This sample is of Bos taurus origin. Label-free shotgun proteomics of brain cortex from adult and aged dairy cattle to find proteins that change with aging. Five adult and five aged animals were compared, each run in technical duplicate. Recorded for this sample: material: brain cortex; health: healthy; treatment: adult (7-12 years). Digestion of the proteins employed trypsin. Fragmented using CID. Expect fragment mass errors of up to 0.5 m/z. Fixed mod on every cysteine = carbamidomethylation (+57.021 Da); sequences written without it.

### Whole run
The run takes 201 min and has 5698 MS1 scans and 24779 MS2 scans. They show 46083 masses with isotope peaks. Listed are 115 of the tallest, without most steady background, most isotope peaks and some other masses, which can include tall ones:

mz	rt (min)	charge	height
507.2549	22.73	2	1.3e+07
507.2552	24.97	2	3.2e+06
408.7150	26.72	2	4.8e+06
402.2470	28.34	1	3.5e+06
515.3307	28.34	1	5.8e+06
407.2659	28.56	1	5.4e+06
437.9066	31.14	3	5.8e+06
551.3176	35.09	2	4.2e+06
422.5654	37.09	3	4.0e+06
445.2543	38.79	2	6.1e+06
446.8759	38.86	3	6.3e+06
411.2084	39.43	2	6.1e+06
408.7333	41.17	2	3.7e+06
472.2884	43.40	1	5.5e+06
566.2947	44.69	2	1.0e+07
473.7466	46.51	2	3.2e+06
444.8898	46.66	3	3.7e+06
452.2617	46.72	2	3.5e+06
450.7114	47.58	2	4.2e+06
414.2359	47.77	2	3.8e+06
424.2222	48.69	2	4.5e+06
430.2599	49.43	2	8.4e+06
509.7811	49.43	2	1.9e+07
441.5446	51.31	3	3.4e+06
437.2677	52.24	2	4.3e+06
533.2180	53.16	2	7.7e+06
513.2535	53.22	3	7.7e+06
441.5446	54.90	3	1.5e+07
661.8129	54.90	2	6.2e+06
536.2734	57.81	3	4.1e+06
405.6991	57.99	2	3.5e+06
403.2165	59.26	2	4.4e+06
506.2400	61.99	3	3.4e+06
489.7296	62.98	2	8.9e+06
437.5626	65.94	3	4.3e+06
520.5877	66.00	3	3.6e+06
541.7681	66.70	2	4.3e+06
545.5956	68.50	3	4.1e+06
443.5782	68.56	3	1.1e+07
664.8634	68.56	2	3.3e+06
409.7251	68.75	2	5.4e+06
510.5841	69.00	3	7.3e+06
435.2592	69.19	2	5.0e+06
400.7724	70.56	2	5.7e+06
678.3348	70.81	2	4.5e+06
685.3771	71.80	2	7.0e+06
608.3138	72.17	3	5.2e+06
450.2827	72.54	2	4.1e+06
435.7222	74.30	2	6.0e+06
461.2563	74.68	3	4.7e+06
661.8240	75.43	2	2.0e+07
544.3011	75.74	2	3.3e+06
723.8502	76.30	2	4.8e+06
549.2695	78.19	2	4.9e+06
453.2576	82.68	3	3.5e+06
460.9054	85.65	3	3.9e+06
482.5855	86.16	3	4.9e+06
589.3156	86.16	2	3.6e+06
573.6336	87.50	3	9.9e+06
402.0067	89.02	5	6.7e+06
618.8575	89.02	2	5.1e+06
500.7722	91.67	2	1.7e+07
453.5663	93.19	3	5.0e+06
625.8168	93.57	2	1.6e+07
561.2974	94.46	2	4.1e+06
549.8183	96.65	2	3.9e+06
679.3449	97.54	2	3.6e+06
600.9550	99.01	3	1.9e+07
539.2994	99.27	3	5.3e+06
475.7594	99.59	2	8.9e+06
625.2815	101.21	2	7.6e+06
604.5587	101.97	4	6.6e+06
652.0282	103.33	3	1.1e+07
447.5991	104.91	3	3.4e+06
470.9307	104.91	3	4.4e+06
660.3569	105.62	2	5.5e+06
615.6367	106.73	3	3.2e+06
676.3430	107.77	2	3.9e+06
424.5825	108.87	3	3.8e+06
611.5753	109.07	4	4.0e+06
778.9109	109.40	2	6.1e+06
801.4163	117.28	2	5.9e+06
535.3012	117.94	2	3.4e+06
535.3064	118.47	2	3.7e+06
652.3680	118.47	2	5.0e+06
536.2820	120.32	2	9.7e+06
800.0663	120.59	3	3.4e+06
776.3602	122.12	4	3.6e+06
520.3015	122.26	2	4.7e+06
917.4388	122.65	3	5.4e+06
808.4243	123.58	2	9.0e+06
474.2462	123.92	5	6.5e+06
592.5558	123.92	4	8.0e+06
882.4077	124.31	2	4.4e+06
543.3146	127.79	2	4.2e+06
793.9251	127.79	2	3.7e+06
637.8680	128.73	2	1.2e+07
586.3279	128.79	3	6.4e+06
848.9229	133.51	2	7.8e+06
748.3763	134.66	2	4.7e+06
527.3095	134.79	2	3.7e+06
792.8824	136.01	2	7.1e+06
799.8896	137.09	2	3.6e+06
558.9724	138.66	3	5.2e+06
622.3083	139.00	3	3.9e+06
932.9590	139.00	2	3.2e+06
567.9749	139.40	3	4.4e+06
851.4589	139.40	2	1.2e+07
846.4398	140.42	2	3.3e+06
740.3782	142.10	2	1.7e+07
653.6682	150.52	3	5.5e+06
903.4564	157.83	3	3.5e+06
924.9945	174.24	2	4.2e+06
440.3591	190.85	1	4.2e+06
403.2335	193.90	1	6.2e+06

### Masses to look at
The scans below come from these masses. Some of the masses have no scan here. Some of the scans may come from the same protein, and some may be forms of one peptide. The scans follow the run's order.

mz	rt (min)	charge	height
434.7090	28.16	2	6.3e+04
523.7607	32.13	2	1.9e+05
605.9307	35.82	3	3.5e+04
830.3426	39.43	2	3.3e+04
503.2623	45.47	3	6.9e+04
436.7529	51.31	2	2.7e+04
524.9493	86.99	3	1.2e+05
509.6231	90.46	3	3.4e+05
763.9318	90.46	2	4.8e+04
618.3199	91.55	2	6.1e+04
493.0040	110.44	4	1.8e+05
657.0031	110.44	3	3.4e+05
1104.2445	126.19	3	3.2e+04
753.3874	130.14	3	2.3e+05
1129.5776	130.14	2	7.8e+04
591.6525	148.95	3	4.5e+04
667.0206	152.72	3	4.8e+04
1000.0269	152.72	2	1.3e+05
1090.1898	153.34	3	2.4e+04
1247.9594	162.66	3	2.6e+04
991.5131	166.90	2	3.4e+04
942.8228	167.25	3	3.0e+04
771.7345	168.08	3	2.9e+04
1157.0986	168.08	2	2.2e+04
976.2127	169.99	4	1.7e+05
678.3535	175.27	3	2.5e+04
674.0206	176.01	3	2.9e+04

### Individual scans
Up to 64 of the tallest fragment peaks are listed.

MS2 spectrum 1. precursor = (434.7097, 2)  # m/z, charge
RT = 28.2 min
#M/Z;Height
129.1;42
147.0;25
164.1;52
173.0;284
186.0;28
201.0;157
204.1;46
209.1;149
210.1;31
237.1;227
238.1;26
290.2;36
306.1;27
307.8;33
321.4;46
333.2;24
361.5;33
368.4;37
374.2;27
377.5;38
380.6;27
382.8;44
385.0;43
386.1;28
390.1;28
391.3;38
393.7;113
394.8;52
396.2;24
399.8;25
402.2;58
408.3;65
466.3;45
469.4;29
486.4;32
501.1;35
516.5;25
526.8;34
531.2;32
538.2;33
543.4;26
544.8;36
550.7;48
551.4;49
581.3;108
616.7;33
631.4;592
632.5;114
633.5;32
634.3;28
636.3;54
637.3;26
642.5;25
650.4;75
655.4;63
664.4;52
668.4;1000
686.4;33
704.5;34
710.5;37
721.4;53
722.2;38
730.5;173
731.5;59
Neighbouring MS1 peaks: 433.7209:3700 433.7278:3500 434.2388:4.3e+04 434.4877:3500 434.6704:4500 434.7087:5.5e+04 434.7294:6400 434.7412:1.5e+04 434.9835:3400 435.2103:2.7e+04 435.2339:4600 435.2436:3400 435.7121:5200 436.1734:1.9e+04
Matched peaks: 466.3 = y4 | 581.3 = y5 +D | 668.4 = y6 +S | 650.4 = y6-H2O
Possible peptides:
* SLSDM[+15.9949]TAK, probability 99%
From: ATP synthase peripheral stalk subunit OSCP, mitochondrial (ATP5PO, P13621)

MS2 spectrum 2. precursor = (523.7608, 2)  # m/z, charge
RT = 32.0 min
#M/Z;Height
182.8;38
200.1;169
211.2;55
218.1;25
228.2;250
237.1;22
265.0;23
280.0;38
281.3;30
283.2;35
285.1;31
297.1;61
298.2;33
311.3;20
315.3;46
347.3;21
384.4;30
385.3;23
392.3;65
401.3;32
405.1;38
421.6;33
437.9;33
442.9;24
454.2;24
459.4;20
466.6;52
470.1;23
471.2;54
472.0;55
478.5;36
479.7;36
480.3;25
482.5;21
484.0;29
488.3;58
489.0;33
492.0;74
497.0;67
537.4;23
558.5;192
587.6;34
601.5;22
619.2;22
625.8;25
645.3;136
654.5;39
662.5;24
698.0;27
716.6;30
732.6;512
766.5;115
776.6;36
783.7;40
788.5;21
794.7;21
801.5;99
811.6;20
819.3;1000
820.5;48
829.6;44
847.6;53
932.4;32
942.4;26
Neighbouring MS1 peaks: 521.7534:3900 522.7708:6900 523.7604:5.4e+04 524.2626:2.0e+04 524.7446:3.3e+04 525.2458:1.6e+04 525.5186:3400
Matched peaks: 347.3 = y3 +EAK | 558.5 = y6 +PGG | 645.3 = y7 +S | 732.6 = y8 +S | 819.3 = y9 +S | 228.2 = b2 +NL | 315.3 = b3 +S | 829.6 = b9 | 211.2 = b2-NH3 | 384.4 = b4-H2O | 200.1 = a2 or y2-H2O | 801.5 = y9-H2O or a9 | 820.5 = y9 M+1
Possible peptides:
* NLSSSPGGEAK, probability 99%
From: PAXIP1 associated glutamate rich protein 1 (PRRT2, A0AAA9TQS6)

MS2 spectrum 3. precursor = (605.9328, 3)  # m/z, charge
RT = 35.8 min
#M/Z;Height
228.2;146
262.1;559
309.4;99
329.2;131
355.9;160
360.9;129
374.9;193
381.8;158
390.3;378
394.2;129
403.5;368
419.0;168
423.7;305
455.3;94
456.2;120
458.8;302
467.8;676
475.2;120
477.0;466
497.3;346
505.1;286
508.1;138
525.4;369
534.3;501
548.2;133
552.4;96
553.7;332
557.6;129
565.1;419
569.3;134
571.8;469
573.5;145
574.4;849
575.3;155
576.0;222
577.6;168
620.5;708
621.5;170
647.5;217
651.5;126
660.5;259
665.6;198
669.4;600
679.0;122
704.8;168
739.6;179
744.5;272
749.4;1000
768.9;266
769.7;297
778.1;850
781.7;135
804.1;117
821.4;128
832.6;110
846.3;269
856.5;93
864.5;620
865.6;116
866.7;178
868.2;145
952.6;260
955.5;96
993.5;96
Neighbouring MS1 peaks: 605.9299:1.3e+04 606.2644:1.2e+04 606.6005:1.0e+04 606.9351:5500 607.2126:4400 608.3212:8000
Matched peaks: 262.1 = y2 +SR | 390.3 = y4 +GA | 505.1 = y5 +D | 620.5 = y6 +D | 749.4 = y7 +E | 864.5 = y8 +D | 993.5 = y9 +E | 574.4 = y11²⁺ +PG | 660.5 = y13²⁺ +DG | 744.5 = y15²⁺ +PA | 228.2 = b2 +RA | 329.2 = b3 +T | 669.4 = b7 | 952.6 = b10 +PGE | 477.0 = b10²⁺ | 534.3 = b11²⁺ +D | 778.1 = b16²⁺ | 846.3 = y8-H2O | 647.5 = b13-H2O²⁺ | 497.3 = b5 or y9²⁺ | 821.4 = b17²⁺ or y17-H2O²⁺ | 621.5 = y6 M+1 | 865.6 = y8 M+1
Possible peptides:
* RATPADGPGEDEDDGASR, probability 99%
From: Sodium/calcium exchanger 1 (SLC8A2, E1B7D0)

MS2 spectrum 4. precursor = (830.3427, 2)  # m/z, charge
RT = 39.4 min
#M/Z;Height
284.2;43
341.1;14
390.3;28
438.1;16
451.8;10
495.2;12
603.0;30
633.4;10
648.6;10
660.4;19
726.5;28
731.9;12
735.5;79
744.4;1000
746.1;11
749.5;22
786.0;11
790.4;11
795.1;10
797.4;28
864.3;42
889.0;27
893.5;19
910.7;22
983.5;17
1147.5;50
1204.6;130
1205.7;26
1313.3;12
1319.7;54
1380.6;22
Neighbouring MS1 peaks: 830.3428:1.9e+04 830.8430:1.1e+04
Relative to scan 3, the neutral mass is about 156.11 Da lighter. Recurring here: scan 3's y4, y7, y8 and y15²⁺.
Matched peaks: 390.3 = y4 | 749.5 = y7 +EDD | 864.3 = y8 +D | 1147.5 = y11 +PGE | 1204.6 = y12 +G | 603.0 = y12²⁺ | 1319.7 = y13 +D | 744.4 = y15²⁺ +PA | 735.5 = y15-H2O²⁺ | 893.5 = b10-H2O | 1380.6 = b15-H2O | 1205.7 = y12 M+1
Possible peptides:
* ATPADGPGEDEDDGASR, probability 99%
From: Sodium/calcium exchanger 1 (SLC8A2, E1B7D0)

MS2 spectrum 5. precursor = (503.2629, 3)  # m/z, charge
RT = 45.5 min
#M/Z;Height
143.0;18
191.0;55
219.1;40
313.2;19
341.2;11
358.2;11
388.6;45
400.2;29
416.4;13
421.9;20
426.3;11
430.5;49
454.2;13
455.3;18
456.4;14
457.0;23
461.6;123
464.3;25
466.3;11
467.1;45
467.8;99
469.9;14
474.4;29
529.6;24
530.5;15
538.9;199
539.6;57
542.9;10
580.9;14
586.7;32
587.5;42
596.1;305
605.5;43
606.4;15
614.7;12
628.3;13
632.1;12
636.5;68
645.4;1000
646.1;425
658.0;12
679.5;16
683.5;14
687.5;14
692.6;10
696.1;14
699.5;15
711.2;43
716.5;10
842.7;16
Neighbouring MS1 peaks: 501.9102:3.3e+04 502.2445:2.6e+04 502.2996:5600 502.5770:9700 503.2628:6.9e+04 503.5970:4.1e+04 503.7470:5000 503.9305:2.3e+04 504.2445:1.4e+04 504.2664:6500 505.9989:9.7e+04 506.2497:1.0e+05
Matched peaks: 421.9 = y7²⁺ | 538.9 = y9²⁺ +PH | 596.1 = y10²⁺ +N | 645.4 = y11²⁺ +V | 474.4 = y12³⁺ +M | 219.1 = b2 +SM | 636.5 = y11-H2O²⁺ | 191.0 = a2
Possible peptides:
* SMVNPHIQKDNPK, probability 99%
From: CDGSH iron-sulfur domain-containing protein 1 (CISD1, Q3ZBU2)

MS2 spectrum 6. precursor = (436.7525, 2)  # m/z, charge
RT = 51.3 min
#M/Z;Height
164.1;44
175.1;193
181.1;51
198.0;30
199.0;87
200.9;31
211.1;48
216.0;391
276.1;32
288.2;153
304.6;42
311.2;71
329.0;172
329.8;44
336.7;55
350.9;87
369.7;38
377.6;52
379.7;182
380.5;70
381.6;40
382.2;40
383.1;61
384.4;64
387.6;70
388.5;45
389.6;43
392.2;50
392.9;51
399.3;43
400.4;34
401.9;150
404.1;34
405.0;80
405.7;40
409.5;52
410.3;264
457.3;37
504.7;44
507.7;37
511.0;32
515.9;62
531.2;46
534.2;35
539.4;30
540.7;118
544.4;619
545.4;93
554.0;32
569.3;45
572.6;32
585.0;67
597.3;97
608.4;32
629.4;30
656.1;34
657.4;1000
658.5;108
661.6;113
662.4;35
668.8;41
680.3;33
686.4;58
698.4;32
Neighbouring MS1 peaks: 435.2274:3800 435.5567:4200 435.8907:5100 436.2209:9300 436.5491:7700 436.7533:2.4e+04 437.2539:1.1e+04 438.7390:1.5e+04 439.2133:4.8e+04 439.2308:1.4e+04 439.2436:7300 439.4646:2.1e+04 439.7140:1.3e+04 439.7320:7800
Matched peaks: 175.1 = y1 +R | 288.2 = y2 +L | 544.4 = y4 +QQ | 657.4 = y5 +L | 216.0 = b2 +SQ | 329.0 = b3 +L | 457.3 = b4 +Q | 698.4 = b6 +QL | 198.0 = b2-H2O | 199.0 = b2-NH3 | 311.2 = b3-H2O | 680.3 = b6-H2O | 545.4 = y4 M+1 | 658.5 = y5 M+1
Possible peptides:
* SQLQQLR, probability 99%
From: SRC kinase signaling inhibitor 1 (SRCIN1, F1N6S8)

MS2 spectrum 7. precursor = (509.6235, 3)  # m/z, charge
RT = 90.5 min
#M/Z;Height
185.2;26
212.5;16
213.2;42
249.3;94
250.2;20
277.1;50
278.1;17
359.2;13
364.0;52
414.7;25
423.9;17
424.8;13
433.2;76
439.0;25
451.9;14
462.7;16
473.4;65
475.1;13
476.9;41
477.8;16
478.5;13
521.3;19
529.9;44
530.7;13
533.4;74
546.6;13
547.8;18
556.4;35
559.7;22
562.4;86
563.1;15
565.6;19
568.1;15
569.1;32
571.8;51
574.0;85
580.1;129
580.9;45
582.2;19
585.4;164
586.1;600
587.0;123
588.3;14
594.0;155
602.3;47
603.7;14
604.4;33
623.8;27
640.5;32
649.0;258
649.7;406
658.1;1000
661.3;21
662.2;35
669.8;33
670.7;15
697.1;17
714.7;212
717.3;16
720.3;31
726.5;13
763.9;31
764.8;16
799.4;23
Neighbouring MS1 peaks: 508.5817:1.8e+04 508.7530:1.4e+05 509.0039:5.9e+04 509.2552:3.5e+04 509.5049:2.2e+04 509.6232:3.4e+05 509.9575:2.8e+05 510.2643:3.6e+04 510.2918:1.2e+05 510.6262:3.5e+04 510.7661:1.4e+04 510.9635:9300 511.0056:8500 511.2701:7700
Matched peaks: 529.9 = y9²⁺ | 594.0 = y10²⁺ +Q | 658.1 = y11²⁺ +Q | 714.7 = y12²⁺ +L | 213.2 = b2 +VL | 649.0 = y11-H2O²⁺ | 185.2 = a2
Possible peptides:
* VLQQLVEEDRLGK, probability 99%
From: PAXIP1 associated glutamate rich protein 1 (PRRT2, A0AAA9TQS6)

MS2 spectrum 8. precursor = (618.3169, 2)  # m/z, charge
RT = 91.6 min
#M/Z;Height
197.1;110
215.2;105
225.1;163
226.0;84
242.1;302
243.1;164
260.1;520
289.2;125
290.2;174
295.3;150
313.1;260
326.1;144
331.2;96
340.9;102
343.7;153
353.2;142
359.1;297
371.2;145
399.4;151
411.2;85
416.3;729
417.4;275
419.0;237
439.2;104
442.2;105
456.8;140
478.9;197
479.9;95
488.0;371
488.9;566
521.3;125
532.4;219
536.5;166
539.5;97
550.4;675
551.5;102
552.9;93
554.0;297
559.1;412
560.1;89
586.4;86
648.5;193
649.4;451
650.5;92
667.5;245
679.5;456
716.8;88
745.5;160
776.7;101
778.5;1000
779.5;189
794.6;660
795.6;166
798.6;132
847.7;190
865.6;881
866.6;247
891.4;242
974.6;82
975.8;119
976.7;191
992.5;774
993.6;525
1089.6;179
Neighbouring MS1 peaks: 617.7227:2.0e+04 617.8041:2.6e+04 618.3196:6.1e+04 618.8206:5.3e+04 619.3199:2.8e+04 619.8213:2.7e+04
Matched peaks: 289.2 = y3 +AAK | 417.4 = y4 +K | 532.4 = y5 +D | 679.5 = y6 +F | 794.6 = y7 +D | 865.6 = y8 +A | 993.6 = y9 +Q | 554.0 = y10²⁺ +L | 371.2 = b3 +[+42.0106]-SLQ | 442.2 = b4 +A | 1089.6 = b10 | 399.4 = y4-H2O | 353.2 = b3-H2O | 539.5 = b5-H2O | 215.2 = a2 | 795.6 = y7 M+1 | 866.6 = y8 M+1
Possible peptides:
* [+42.0106]-SLQADFDKAAK, probability 99%
From: Acyl-CoA-binding domain-containing protein 7 (ACBD7, Q3SZF0)

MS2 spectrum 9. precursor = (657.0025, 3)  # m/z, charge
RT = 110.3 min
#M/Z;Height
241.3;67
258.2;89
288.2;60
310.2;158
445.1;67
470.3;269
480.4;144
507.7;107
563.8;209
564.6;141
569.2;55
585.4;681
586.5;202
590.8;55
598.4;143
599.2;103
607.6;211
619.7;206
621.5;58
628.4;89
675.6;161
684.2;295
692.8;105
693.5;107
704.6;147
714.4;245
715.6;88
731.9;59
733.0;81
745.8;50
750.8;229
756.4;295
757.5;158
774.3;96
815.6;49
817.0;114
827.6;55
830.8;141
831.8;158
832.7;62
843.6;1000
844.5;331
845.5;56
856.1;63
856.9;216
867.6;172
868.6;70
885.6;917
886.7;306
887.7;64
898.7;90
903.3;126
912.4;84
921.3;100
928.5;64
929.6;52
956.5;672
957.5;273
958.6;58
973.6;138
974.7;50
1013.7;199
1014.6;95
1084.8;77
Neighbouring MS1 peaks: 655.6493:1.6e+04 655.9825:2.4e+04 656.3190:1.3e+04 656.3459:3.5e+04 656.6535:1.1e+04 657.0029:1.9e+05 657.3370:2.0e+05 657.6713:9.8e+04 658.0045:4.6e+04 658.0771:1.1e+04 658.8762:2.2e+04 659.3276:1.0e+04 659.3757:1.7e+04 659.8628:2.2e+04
Matched peaks: 310.2 = y2 +YK | 480.4 = y4 +GL | 756.4 = y6 +LY | 885.6 = y7 +E | 1013.7 = y8 +K | 507.7 = y8²⁺ | 563.8 = y9²⁺ +L | 628.4 = y10²⁺ +E | 692.8 = y11²⁺ +E | 750.8 = y12²⁺ +D | 856.9 = y14²⁺ +PD | 258.2 = b2 +TR | 470.3 = b4 +PD | 585.4 = b5 +D | 714.4 = b6 +E | 843.6 = b7 +E | 956.5 = b8 +L | 1084.8 = b9 +K | 607.6 = b10²⁺ +E | 774.3 = b13²⁺ +LYG | 830.8 = b14²⁺ +L | 912.4 = b15²⁺ +Y | 867.6 = y7-H2O | 598.4 = b10-H2O²⁺ | 586.5 = b5 M+1 | 757.5 = y6 M+1 | 844.5 = b7 M+1 | 886.7 = y7 M+1 | 957.5 = b8 M+1 | 1014.6 = y8 M+1
Possible peptides:
* TRPDDEELKELYGLYK, probability 99%
From: Acyl-CoA-binding domain-containing protein 7 (ACBD7, Q3SZF0)

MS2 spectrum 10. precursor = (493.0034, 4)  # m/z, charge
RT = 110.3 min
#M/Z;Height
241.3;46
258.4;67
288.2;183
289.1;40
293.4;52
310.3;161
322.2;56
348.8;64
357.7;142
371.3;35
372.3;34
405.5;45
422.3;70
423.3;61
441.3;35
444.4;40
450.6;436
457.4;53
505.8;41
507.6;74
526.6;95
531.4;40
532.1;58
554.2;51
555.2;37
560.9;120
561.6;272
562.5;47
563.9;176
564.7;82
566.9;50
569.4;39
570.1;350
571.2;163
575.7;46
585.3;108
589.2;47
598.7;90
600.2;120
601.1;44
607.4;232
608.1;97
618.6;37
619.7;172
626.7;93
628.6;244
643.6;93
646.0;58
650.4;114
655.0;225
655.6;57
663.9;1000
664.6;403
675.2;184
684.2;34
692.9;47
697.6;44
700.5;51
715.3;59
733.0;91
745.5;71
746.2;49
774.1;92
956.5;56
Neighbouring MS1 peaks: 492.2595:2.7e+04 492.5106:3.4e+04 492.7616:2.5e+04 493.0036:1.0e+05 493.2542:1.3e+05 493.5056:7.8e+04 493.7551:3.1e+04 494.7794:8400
The same neutral mass as scan 9, at another charge and at about the same time. Shared peaks include scan 9's b5, b8, b10²⁺, b13²⁺, y2, y9²⁺, y10²⁺ and y11²⁺.
Matched peaks: 310.3 = y2 +YK | 643.6 = y5 +YGL | 563.9 = y9²⁺ | 628.6 = y10²⁺ +E | 692.9 = y11²⁺ +E | 258.4 = b2 +TR | 585.3 = b5 +PDD | 357.7 = b6²⁺ +E | 956.5 = b8 +EL | 607.4 = b10²⁺ +KE | 663.9 = b11²⁺ +L | 745.5 = b12²⁺ +Y | 774.1 = b13²⁺ +G | 619.7 = y10-H2O²⁺ | 655.0 = b11-H2O²⁺ | 598.7 = b10-H2O²⁺ or b10-NH3²⁺
Possible peptides:
* TRPDDEELKELYGLYK, probability 99%
From: Acyl-CoA-binding domain-containing protein 7 (ACBD7, Q3SZF0)

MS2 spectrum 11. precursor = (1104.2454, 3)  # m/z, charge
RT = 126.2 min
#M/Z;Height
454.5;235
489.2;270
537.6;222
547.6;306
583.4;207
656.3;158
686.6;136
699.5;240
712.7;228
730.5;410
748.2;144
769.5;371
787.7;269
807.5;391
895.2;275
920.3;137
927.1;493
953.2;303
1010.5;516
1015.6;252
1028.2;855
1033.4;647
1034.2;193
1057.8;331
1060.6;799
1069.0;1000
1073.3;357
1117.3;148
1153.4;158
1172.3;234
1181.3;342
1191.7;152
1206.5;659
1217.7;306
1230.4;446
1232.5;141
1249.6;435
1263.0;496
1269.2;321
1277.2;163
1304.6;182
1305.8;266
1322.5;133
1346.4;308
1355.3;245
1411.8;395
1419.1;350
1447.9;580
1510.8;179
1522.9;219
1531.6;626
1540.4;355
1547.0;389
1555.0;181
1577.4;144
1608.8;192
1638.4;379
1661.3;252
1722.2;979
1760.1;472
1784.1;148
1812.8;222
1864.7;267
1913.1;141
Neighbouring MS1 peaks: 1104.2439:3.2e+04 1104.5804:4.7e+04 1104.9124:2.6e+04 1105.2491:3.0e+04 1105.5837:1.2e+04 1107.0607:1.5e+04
Matched peaks: 489.2 = y5 | 730.5 = y8 +GAL | 787.7 = y9 +G | 1191.7 = y12 +LQY | 1447.9 = y14 +QQ | 895.2 = y18²⁺ | 1073.3 = y21²⁺ +QLD | 1522.9 = b13 | 1060.6 = b19²⁺ | 1117.3 = b20²⁺ +L | 1181.3 = b21²⁺ +Q | 1263.0 = b22²⁺ +Y | 1355.3 = b25²⁺ +GGA | 1411.8 = b26²⁺ +L | 1540.4 = b29²⁺ +GTV | 1172.3 = b21-H2O²⁺ | 1346.4 = b25-H2O²⁺ | 1531.6 = b29-H2O²⁺
Possible peptides:
* ITPTQQQQQIQLDAQAAQQLQYGGALGTVGR, probability 90%
From: Toll-interacting protein (TOLLIP, Q2LGB5)

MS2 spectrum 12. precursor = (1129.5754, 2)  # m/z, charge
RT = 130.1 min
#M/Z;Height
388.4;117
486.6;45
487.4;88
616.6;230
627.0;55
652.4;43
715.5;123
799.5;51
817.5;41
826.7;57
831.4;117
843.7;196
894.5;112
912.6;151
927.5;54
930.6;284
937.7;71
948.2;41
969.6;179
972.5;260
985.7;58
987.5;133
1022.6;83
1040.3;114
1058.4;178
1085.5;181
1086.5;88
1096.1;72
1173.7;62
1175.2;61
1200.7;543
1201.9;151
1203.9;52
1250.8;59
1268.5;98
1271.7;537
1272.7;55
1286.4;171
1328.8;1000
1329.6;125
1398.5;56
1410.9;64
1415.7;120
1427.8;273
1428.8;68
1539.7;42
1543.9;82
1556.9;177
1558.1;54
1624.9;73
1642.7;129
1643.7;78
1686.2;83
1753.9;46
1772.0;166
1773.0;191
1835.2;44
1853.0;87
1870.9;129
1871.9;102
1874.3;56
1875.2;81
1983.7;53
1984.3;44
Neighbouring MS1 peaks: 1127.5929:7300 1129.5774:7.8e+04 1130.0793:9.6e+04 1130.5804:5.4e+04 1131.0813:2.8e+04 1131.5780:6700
Matched peaks: 388.4 = y3 +LQK | 487.4 = y4 +V | 616.6 = y5 +E | 715.5 = y6 +V | 972.5 = y8 +EQ | 1085.5 = y9 +L | 1200.7 = y10 +D | 1271.7 = y11 +A | 1328.8 = y12 +G | 1427.8 = y13 +V | 1556.9 = y14 +E | 937.7 = y17²⁺ +TSE | 831.4 = b8 | 930.6 = b9 +V | 987.5 = b10 +G | 1058.4 = b11 +A | 1173.7 = b12 +D | 1415.7 = b14 +LE | 1543.9 = b15 +Q | 1642.7 = b16 +V | 1772.0 = b17 +E | 1870.9 = b18 +V | 1410.9 = y13-NH3 | 912.6 = b9-H2O | 969.6 = b10-H2O | 1624.9 = b16-H2O | 1753.9 = b17-H2O | 1853.0 = b18-H2O | 843.7 = y15²⁺ or y7 | 1086.5 = y9 M+1 | 1201.9 = y10 M+1 | 1272.7 = y11 M+1 | 1329.6 = y12 M+1 | 1428.8 = y13 M+1 | 1558.1 = y14 M+1 | 1643.7 = b16 M+1 | 1871.9 = b18 M+1
Possible peptides:
* EAALTSEEVGADLEQVEVLQK, probability 99%
From: Spectrin alpha chain, non-erythrocytic 1 (SPTAN1, E1BFB0)

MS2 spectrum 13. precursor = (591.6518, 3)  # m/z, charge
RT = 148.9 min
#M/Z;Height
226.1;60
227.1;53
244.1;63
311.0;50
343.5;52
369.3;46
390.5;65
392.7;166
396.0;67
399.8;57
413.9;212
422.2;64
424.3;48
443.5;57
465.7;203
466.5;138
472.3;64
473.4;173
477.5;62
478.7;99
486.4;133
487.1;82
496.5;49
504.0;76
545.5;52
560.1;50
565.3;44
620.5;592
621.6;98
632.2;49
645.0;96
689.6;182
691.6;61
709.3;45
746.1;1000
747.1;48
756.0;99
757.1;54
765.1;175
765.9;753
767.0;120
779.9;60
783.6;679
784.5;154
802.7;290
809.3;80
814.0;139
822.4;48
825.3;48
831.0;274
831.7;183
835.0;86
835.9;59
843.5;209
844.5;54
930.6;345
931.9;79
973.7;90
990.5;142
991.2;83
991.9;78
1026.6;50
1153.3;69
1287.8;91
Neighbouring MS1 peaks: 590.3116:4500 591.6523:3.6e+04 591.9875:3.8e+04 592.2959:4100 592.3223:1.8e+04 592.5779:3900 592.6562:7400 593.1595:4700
Matched peaks: 473.4 = y4 | 620.5 = y5 +F | 783.6 = y6 +Y | 930.6 = y7 +F | 465.7 = y7²⁺ | 1287.8 = y10 +PFL | 765.9 = y12²⁺ +NK | 486.4 = b4 | 843.5 = b7 +PFL | 990.5 = b8 +F | 814.0 = b13²⁺ | 1026.6 = y8-NH3 | 226.1 = b2-H2O | 565.3 = b5-H2O | 487.1 = b8-H2O²⁺ | 621.6 = y5 M+1 | 784.5 = y6 M+1 | 844.5 = b7 M+1
Possible peptides:
* NENKPFLFYFNIVK, probability 99%
From: Choline transporter-like protein 2 (SLC44A2, A5D7H3)

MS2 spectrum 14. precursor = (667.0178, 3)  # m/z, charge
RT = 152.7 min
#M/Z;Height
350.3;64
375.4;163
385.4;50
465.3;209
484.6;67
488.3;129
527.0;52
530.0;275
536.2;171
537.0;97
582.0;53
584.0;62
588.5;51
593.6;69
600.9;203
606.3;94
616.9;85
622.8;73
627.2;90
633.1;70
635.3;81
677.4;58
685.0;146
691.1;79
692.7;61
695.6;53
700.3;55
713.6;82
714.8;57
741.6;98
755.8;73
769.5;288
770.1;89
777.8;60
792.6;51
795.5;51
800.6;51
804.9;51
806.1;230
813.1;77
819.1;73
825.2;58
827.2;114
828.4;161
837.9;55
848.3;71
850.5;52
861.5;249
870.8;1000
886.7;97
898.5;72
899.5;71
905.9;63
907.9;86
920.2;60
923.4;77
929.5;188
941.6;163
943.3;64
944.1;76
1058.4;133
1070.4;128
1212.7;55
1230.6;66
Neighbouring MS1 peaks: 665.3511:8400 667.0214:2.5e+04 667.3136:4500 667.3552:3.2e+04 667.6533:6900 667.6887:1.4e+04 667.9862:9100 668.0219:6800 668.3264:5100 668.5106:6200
Matched peaks: 375.4 = y3 +DLK | 488.3 = y4 +L | 769.5 = y7 +PAL | 929.5 = y8 +C | 465.3 = y8²⁺ | 1058.4 = y9 +E | 530.0 = y9²⁺ | 713.6 = b7 | 828.4 = b8 +D | 941.6 = b9 +I | 1070.4 = b10 +E | 536.2 = b10²⁺ | 1230.6 = b11 +C | 813.1 = b15²⁺ | 870.8 = b16²⁺ +D | 923.4 = b9-H2O | 861.5 = b16-H2O²⁺
Possible peptides:
* QSVIGDIDIECPALLDLK, probability 90%
From: Acyl-CoA-binding domain-containing protein 7 (ACBD7, Q3SZF0)

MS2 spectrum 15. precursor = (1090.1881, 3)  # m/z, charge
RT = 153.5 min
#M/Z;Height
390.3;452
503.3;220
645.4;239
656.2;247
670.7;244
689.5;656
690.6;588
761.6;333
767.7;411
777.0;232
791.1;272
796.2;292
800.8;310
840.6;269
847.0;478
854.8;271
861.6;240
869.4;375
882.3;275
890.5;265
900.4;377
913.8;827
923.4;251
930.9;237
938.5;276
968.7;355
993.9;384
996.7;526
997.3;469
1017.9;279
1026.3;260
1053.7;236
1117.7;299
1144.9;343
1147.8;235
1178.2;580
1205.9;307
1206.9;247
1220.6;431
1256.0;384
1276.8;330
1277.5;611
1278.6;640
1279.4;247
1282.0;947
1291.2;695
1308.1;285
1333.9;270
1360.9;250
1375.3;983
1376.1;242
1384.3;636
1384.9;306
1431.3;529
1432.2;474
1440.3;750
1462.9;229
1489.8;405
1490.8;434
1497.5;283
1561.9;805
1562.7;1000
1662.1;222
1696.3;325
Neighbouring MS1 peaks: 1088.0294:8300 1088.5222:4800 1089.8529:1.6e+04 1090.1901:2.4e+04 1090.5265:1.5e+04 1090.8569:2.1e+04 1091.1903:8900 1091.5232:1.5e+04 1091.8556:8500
Matched peaks: 390.3 = y3 +NEK | 503.3 = y4 +I | 689.5 = y5 +W | 1147.8 = y9 | 1276.8 = y10 +E | 1489.8 = y12 +NV | 968.7 = y16²⁺ | 1278.6 = y21²⁺ | 1462.9 = b12 | 854.8 = b14²⁺ +FV | 890.5 = b15²⁺ +A | 997.3 = b17²⁺ +NV | 1440.3 = b24²⁺ | 1497.5 = b25²⁺ +N | 1561.9 = b26²⁺ +E | 938.5 = b16-H2O²⁺ | 1431.3 = b24-H2O²⁺ | 1490.8 = y12 M+1
Possible peptides:
* GQRLEESLEYQQ[+0.9840]FVANVEEEEAWINEK, probability 45%
* GQRLEESLEYQ[+0.9840]QFVANVEEEEAWINEK, probability 20%
* GQ[+0.9840]RLEESLEYQQFVANVEEEEAWINEK, probability 10%
* GQRLEESLEYQQFVAN[+0.9840]VEEEEAWINEK, probability 5%
* other, probability 20%
The fragments leave the site open.
From: Spectrin alpha chain, non-erythrocytic 1 (SPTAN1, E1BFB0), if the peptide is right

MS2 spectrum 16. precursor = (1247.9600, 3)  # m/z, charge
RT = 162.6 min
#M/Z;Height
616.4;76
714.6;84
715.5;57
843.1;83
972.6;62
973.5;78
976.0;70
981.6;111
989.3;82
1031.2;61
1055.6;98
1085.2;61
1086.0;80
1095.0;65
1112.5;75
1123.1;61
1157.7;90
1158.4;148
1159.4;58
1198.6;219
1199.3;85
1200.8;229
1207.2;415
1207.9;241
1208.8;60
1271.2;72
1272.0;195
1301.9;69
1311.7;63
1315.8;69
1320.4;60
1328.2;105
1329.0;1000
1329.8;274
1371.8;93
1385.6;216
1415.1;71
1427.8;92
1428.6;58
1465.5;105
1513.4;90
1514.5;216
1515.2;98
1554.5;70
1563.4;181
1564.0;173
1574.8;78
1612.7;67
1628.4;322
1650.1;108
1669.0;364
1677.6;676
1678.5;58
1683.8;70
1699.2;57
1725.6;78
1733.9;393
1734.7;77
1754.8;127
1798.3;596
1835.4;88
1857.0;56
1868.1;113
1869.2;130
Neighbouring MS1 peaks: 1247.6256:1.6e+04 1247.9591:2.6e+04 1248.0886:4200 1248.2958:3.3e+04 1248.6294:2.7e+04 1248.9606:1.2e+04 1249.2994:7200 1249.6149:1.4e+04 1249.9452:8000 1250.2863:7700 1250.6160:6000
Matched peaks: 616.4 = y5 | 972.6 = y8 +EQV | 1200.8 = y10 +DL | 1272.0 = y11 +A | 1427.8 = y13 +VG | 714.6 = y13²⁺ | 1371.8 = y25²⁺ | 1112.5 = b9 | 1683.8 = b14 | 1754.8 = b15 +A | 1868.1 = b16 +L | 1157.7 = b20²⁺ | 1207.2 = b21²⁺ +V | 1271.2 = b23²⁺ +GA | 1385.6 = b25²⁺ +DL | 1563.4 = b28²⁺ +EQV | 1677.6 = b30²⁺ +EV | 1733.9 = b31²⁺ +L | 1798.3 = b32²⁺ +Q | 1311.7 = y12-NH3 | 1857.0 = y17-NH3 | 981.6 = b8-H2O | 1554.5 = b28-H2O²⁺ | 1329.0 = y12 or b24²⁺ | 1428.6 = y13 M+1 | 1869.2 = b16 M+1
Possible peptides:
* EANELQQWINEKEAALTSEEVGADLEQVEVLQK with an M+1 precursor, probability 35%
* EANELQQWIN[+0.9840]EKEAALTSEEVGADLEQVEVLQK, probability 10%
* other, probability 55%
The 1 Da shift has two readings: isotope or deamidation.
From: Spectrin alpha chain, non-erythrocytic 1 (SPTAN1, E1BFB0), if the peptide is right

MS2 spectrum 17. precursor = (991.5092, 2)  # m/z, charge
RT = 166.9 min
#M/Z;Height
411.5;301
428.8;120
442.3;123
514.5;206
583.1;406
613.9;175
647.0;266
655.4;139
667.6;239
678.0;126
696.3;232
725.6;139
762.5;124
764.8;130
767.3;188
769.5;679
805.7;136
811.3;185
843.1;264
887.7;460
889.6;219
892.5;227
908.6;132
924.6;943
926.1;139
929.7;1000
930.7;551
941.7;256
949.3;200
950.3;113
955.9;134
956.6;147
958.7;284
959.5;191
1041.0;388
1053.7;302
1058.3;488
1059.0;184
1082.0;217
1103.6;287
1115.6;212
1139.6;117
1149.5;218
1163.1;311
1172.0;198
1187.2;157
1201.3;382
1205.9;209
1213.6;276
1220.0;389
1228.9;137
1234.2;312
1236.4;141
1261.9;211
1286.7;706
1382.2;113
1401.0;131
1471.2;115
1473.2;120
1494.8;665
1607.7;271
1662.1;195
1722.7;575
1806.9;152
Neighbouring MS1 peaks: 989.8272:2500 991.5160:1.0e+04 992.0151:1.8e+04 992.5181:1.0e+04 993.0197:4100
Against scan 14, this peptide measures about 17.03 Da lighter. Shared peaks include that scan's y7, y8 and y9. Moved by the same mass: scan 14's b7 to 696.3, b8 to 811.3, b9 to 924.6, b10 to 1053.7, b11 to 1213.6.
Matched peaks: 769.5 = y7 | 929.7 = y8 +C | 1058.3 = y9 +E | 1286.7 = y11 +DI | 843.1 = y15²⁺ | 892.5 = y16²⁺ +V | 411.5 = b4 | 583.1 = b6 +GD | 696.3 = b7 +I | 811.3 = b8 +D | 924.6 = b9 +I | 1053.7 = b10 +E | 1213.6 = b11 +C | 1494.8 = b14 +PAL | 1607.7 = b15 +L | 1722.7 = b16 +D | 655.4 = y6-NH3 | 930.7 = y8 M+1
Possible peptides:
* [-17.0265]-QSVIGDIDIECPALLDLK, probability 99%
From: Acyl-CoA-binding domain-containing protein 7 (ACBD7, Q3SZF0)

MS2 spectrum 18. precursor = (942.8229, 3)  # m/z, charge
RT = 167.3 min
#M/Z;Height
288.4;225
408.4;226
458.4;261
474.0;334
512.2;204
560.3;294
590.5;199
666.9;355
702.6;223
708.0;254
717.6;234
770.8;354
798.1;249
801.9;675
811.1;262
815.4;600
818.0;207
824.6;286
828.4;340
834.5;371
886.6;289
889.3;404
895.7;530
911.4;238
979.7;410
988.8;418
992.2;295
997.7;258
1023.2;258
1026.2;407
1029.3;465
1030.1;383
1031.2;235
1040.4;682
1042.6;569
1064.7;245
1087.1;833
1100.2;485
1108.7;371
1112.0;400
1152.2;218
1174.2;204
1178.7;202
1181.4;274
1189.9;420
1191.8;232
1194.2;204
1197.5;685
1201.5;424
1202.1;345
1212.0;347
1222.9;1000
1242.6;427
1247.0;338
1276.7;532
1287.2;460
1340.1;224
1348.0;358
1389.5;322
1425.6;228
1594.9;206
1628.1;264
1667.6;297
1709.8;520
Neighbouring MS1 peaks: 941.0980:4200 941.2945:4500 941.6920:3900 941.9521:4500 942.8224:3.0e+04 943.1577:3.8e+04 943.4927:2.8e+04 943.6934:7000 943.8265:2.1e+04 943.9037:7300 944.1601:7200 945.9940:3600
Matched peaks: 834.5 = y7 | 1276.7 = y11 | 1389.5 = y12 +L | 801.9 = y14²⁺ +LV | 702.6 = b6 | 815.4 = b7 +I | 408.4 = b7²⁺ | 886.6 = b8 +A | 1247.0 = b23²⁺ | 1181.4 = b22-H2O²⁺ | 1189.9 = y10 or b22²⁺
Possible peptides:
* AAPYWIIAPQNLVLSPEEDGTLICR, probability 90%
From: Neuronal cell adhesion molecule (NRCAM, A0A3Q1M3L7)

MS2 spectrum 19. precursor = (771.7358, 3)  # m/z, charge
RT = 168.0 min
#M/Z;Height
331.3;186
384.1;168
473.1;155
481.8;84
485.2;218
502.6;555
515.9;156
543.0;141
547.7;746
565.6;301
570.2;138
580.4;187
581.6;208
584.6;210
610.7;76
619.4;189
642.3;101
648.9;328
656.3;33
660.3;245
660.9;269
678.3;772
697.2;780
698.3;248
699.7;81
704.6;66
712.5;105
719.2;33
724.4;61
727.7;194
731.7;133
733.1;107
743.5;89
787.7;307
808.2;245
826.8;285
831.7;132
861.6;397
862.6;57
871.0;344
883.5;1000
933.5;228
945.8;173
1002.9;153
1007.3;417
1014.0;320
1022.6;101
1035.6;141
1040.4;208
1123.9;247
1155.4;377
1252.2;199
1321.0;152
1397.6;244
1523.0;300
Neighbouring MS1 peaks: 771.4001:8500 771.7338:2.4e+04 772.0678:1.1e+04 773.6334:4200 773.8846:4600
Matched peaks: 660.3 = y6 | 808.2 = y15²⁺ | 485.2 = b4 | 697.2 = b6 +VL | 1040.4 = b9 +DDL | 1155.4 = b10 +D | 826.8 = b15²⁺ | 883.5 = b16²⁺ +L | 642.3 = y6-H2O | 698.3 = b6 M+1
Possible peptides:
* QLENVLDDLDPESALLPAGFR with an M+1 precursor, probability 90%
From: Tropomodulin 2 (TMOD2, A0AAA9S6S8)

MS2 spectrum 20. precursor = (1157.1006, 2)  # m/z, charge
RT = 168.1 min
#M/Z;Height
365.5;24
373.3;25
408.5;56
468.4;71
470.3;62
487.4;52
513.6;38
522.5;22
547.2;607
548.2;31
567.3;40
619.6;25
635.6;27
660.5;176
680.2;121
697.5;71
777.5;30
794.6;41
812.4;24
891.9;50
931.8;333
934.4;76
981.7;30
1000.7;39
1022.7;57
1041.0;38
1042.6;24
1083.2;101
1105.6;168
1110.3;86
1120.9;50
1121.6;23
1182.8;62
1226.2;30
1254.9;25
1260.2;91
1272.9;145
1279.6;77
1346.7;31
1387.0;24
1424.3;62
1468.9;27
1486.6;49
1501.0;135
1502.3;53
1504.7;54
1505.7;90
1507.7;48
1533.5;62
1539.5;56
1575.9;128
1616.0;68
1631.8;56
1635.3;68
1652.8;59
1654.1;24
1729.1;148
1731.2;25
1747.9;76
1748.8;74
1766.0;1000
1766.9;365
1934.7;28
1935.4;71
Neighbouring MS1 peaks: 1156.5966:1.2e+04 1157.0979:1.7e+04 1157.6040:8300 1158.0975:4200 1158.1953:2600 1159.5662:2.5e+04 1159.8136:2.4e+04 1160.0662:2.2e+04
Matched peaks: 547.2 = y5 | 660.5 = y6 +L | 931.8 = y9 +SAL | 1272.9 = y12 +DPE | 1501.0 = y14 +DL | 1616.0 = y15 +D | 1729.1 = y16 +L | 697.5 = b6 | 812.4 = b7 +D | 1468.9 = b13 | 1652.8 = b15 +AL | 1766.0 = b16 +L | 1042.6 = y10-H2O | 1254.9 = y12-H2O | 468.4 = b4-NH3 | 567.3 = b5-NH3 | 680.2 = b6-NH3 | 794.6 = b7-H2O | 1022.7 = b9-H2O | 1747.9 = b16-H2O | 548.2 = y5 M+1 | 1748.8 = b16-H2O M+1 | 1766.9 = b16 M+1
Possible peptides:
* QLENVLDDLDPESALLPAGFR with an M+1 precursor, probability 90%
From: Tropomodulin 2 (TMOD2, A0AAA9S6S8)

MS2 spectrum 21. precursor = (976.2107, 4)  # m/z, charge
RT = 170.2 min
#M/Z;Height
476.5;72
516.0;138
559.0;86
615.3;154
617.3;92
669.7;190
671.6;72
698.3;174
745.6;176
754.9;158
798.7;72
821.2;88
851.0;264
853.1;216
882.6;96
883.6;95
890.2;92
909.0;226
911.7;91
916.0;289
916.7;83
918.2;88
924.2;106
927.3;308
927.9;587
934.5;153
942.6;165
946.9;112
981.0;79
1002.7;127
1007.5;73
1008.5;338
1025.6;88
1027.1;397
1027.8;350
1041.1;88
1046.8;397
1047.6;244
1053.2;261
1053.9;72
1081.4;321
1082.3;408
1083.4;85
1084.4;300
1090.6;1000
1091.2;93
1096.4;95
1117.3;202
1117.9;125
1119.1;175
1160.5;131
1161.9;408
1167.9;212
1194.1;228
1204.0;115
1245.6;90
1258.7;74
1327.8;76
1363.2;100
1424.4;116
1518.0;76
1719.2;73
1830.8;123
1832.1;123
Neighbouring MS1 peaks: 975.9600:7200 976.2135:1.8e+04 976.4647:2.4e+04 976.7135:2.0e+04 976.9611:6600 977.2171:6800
Matched peaks: 617.3 = y5 | 754.9 = y13²⁺ | 927.9 = y16²⁺ +SEE | 1027.1 = y18²⁺ +VT | 1084.4 = y19²⁺ +I | 909.0 = y24³⁺ | 1008.5 = y26³⁺ +WI | 1046.8 = y27³⁺ +D | 1090.6 = y28³⁺ +M | 1161.9 = y30³⁺ +DV | 1258.7 = y32³⁺ +CE | 516.0 = b4-H2O | 615.3 = b5-H2O | 1160.5 = b9-H2O | 1830.8 = b15-H2O | 698.3 = y12²⁺ or y6-H2O
Possible peptides:
* ECEDVMDWINDKEAIVTSEELGQDLEHVEVLQ[+0.9840]K, probability 55%
* ECEDVMDWINDKEAIVTSEELGQDLEHVEVLQK with an M+1 precursor, probability 25%
* ECEDVMDWINDKEAIVTSEELGQ[+0.9840]DLEHVEVLQK, probability 10%
* ECEDVMDWIN[+0.9840]DKEAIVTSEELGQDLEHVEVLQK, probability 5%
From: Spectrin alpha chain, non-erythrocytic 1 (SPTAN1, E1BFB0)

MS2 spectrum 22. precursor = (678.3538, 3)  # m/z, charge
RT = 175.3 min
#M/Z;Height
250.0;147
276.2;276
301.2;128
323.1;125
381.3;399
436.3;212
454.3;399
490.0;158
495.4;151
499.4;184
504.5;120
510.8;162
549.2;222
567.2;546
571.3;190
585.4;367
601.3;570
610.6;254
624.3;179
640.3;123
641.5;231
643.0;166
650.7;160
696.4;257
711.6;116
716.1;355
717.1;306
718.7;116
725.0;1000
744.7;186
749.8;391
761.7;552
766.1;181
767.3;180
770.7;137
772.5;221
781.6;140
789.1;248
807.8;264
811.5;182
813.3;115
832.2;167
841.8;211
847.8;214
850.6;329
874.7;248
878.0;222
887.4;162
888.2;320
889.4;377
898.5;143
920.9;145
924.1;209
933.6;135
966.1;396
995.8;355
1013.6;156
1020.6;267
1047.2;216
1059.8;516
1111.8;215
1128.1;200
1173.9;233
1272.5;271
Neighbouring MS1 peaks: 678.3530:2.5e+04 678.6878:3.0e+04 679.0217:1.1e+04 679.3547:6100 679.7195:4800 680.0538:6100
Matched peaks: 276.2 = y2 +TR | 504.5 = y4 +ID | 601.3 = y5 +P | 301.2 = y5²⁺ | 761.7 = y6 +C | 381.3 = y6²⁺ | 889.4 = y7 +Q | 1020.6 = y8 +M | 510.8 = y8²⁺ | 567.2 = y9²⁺ +L | 725.0 = y12²⁺ +LDS | 781.6 = y13²⁺ +I | 888.2 = y15²⁺ +TL | 924.1 = y16²⁺ +A | 585.4 = b6 | 1013.6 = b10 | 454.3 = b5-H2O
Possible peptides:
* SVATLILDSLMQCPIDTR, probability 99%
From: Actin-related protein 10 (ACTR10, Q3ZBD2)

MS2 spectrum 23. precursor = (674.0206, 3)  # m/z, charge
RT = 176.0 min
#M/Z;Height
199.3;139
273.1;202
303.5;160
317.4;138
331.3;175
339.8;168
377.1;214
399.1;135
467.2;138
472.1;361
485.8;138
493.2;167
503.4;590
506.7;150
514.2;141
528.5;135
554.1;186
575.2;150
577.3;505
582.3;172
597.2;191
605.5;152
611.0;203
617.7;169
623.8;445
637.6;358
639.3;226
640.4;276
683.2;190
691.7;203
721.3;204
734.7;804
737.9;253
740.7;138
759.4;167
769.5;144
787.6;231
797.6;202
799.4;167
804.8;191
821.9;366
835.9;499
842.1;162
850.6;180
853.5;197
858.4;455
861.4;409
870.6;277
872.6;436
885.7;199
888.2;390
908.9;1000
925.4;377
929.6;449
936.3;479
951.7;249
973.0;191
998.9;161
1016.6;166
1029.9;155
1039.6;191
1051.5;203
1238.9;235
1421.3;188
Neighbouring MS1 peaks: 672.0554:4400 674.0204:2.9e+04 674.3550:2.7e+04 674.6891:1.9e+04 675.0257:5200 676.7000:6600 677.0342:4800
Matched peaks: 317.4 = y3 +LGK | 503.4 = y5 +GE | 850.6 = y8 +EMS | 617.7 = y13²⁺ | 787.6 = b8 | 929.6 = b10 +AA | 759.4 = b16²⁺ | 908.9 = b19²⁺ +GEL | 769.5 = b8-H2O
Possible peptides:
* ALVFGGELAAAVAEMSGELGK, probability 90%
From: Long-chain fatty acid transport protein 1 (SLC27A1, Q3ZKN0)

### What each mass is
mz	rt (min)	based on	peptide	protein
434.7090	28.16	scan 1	SLSDM[+15.9949]TAK	ATP5PO
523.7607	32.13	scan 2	NLSSSPGGEAK	PRRT2
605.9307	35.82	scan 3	RATPADGPGEDEDDGASR	SLC8A2
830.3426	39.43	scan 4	ATPADGPGEDEDDGASR	SLC8A2
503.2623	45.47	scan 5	SMVNPHIQKDNPK	CISD1
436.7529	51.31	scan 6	SQLQQLR	SRCIN1
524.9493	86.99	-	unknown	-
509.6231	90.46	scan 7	VLQQLVEEDRLGK	PRRT2
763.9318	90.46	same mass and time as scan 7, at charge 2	VLQQLVEEDRLGK	PRRT2
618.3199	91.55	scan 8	[+42.0106]-SLQADFDKAAK	ACBD7
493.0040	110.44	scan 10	TRPDDEELKELYGLYK	ACBD7
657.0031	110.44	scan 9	TRPDDEELKELYGLYK	ACBD7
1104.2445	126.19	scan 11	ITPTQQQQQIQLDAQAAQQLQYGGALGTVGR	TOLLIP
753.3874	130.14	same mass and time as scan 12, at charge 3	EAALTSEEVGADLEQVEVLQK	SPTAN1
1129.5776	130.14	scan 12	EAALTSEEVGADLEQVEVLQK	SPTAN1
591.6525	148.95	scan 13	NENKPFLFYFNIVK	SLC44A2
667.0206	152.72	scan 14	QSVIGDIDIECPALLDLK	ACBD7
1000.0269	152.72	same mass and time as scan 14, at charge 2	QSVIGDIDIECPALLDLK	ACBD7
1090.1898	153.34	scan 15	GQRLEESLEYQQ[+0.9840]FVANVEEEEAWINEK (only a guess)	SPTAN1, if the peptide is right
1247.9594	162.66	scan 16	EANELQQWINEKEAALTSEEVGADLEQVEVLQK with an M+1 precursor (only a guess)	SPTAN1, if the peptide is right
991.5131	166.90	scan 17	[-17.0265]-QSVIGDIDIECPALLDLK	ACBD7
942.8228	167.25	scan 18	AAPYWIIAPQNLVLSPEEDGTLICR	NRCAM
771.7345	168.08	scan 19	QLENVLDDLDPESALLPAGFR with an M+1 precursor	TMOD2
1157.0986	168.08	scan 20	QLENVLDDLDPESALLPAGFR with an M+1 precursor	TMOD2
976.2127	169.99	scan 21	ECEDVMDWINDKEAIVTSEELGQDLEHVEVLQ[+0.9840]K (modification uncertain)	SPTAN1
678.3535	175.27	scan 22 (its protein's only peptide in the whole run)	SVATLILDSLMQCPIDTR	ACTR10 (rests on one peptide)
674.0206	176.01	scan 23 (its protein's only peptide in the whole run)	ALVFGGELAAAVAEMSGELGK	SLC27A1 (rests on one peptide)

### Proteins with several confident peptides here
- Scans 2 and 7: 2 peptides of PAXIP1 associated glutamate rich protein 1 (PRRT2, A0AAA9TQS6). These scans cover residues 161-171 and 299-311 of its 474 residues.
- Scans 3 and 4: 2 peptides of Sodium/calcium exchanger 1 (SLC8A2, E1B7D0). These scans cover residues 379-396 of its 922 residues.
- Scans 8, 9, 10, 14 and 17: 3 peptides of Acyl-CoA-binding domain-containing protein 7 (ACBD7, Q3SZF0). These scans cover residues 2-12 and 19-52 of its 88 residues.
- Scans 12 and 21: 2 peptides of Spectrin alpha chain, non-erythrocytic 1 (SPTAN1, E1BFB0). These scans cover residues 169-201 and 1123-1143 of its 2489 residues. Scans 15 and 16 may belong here too.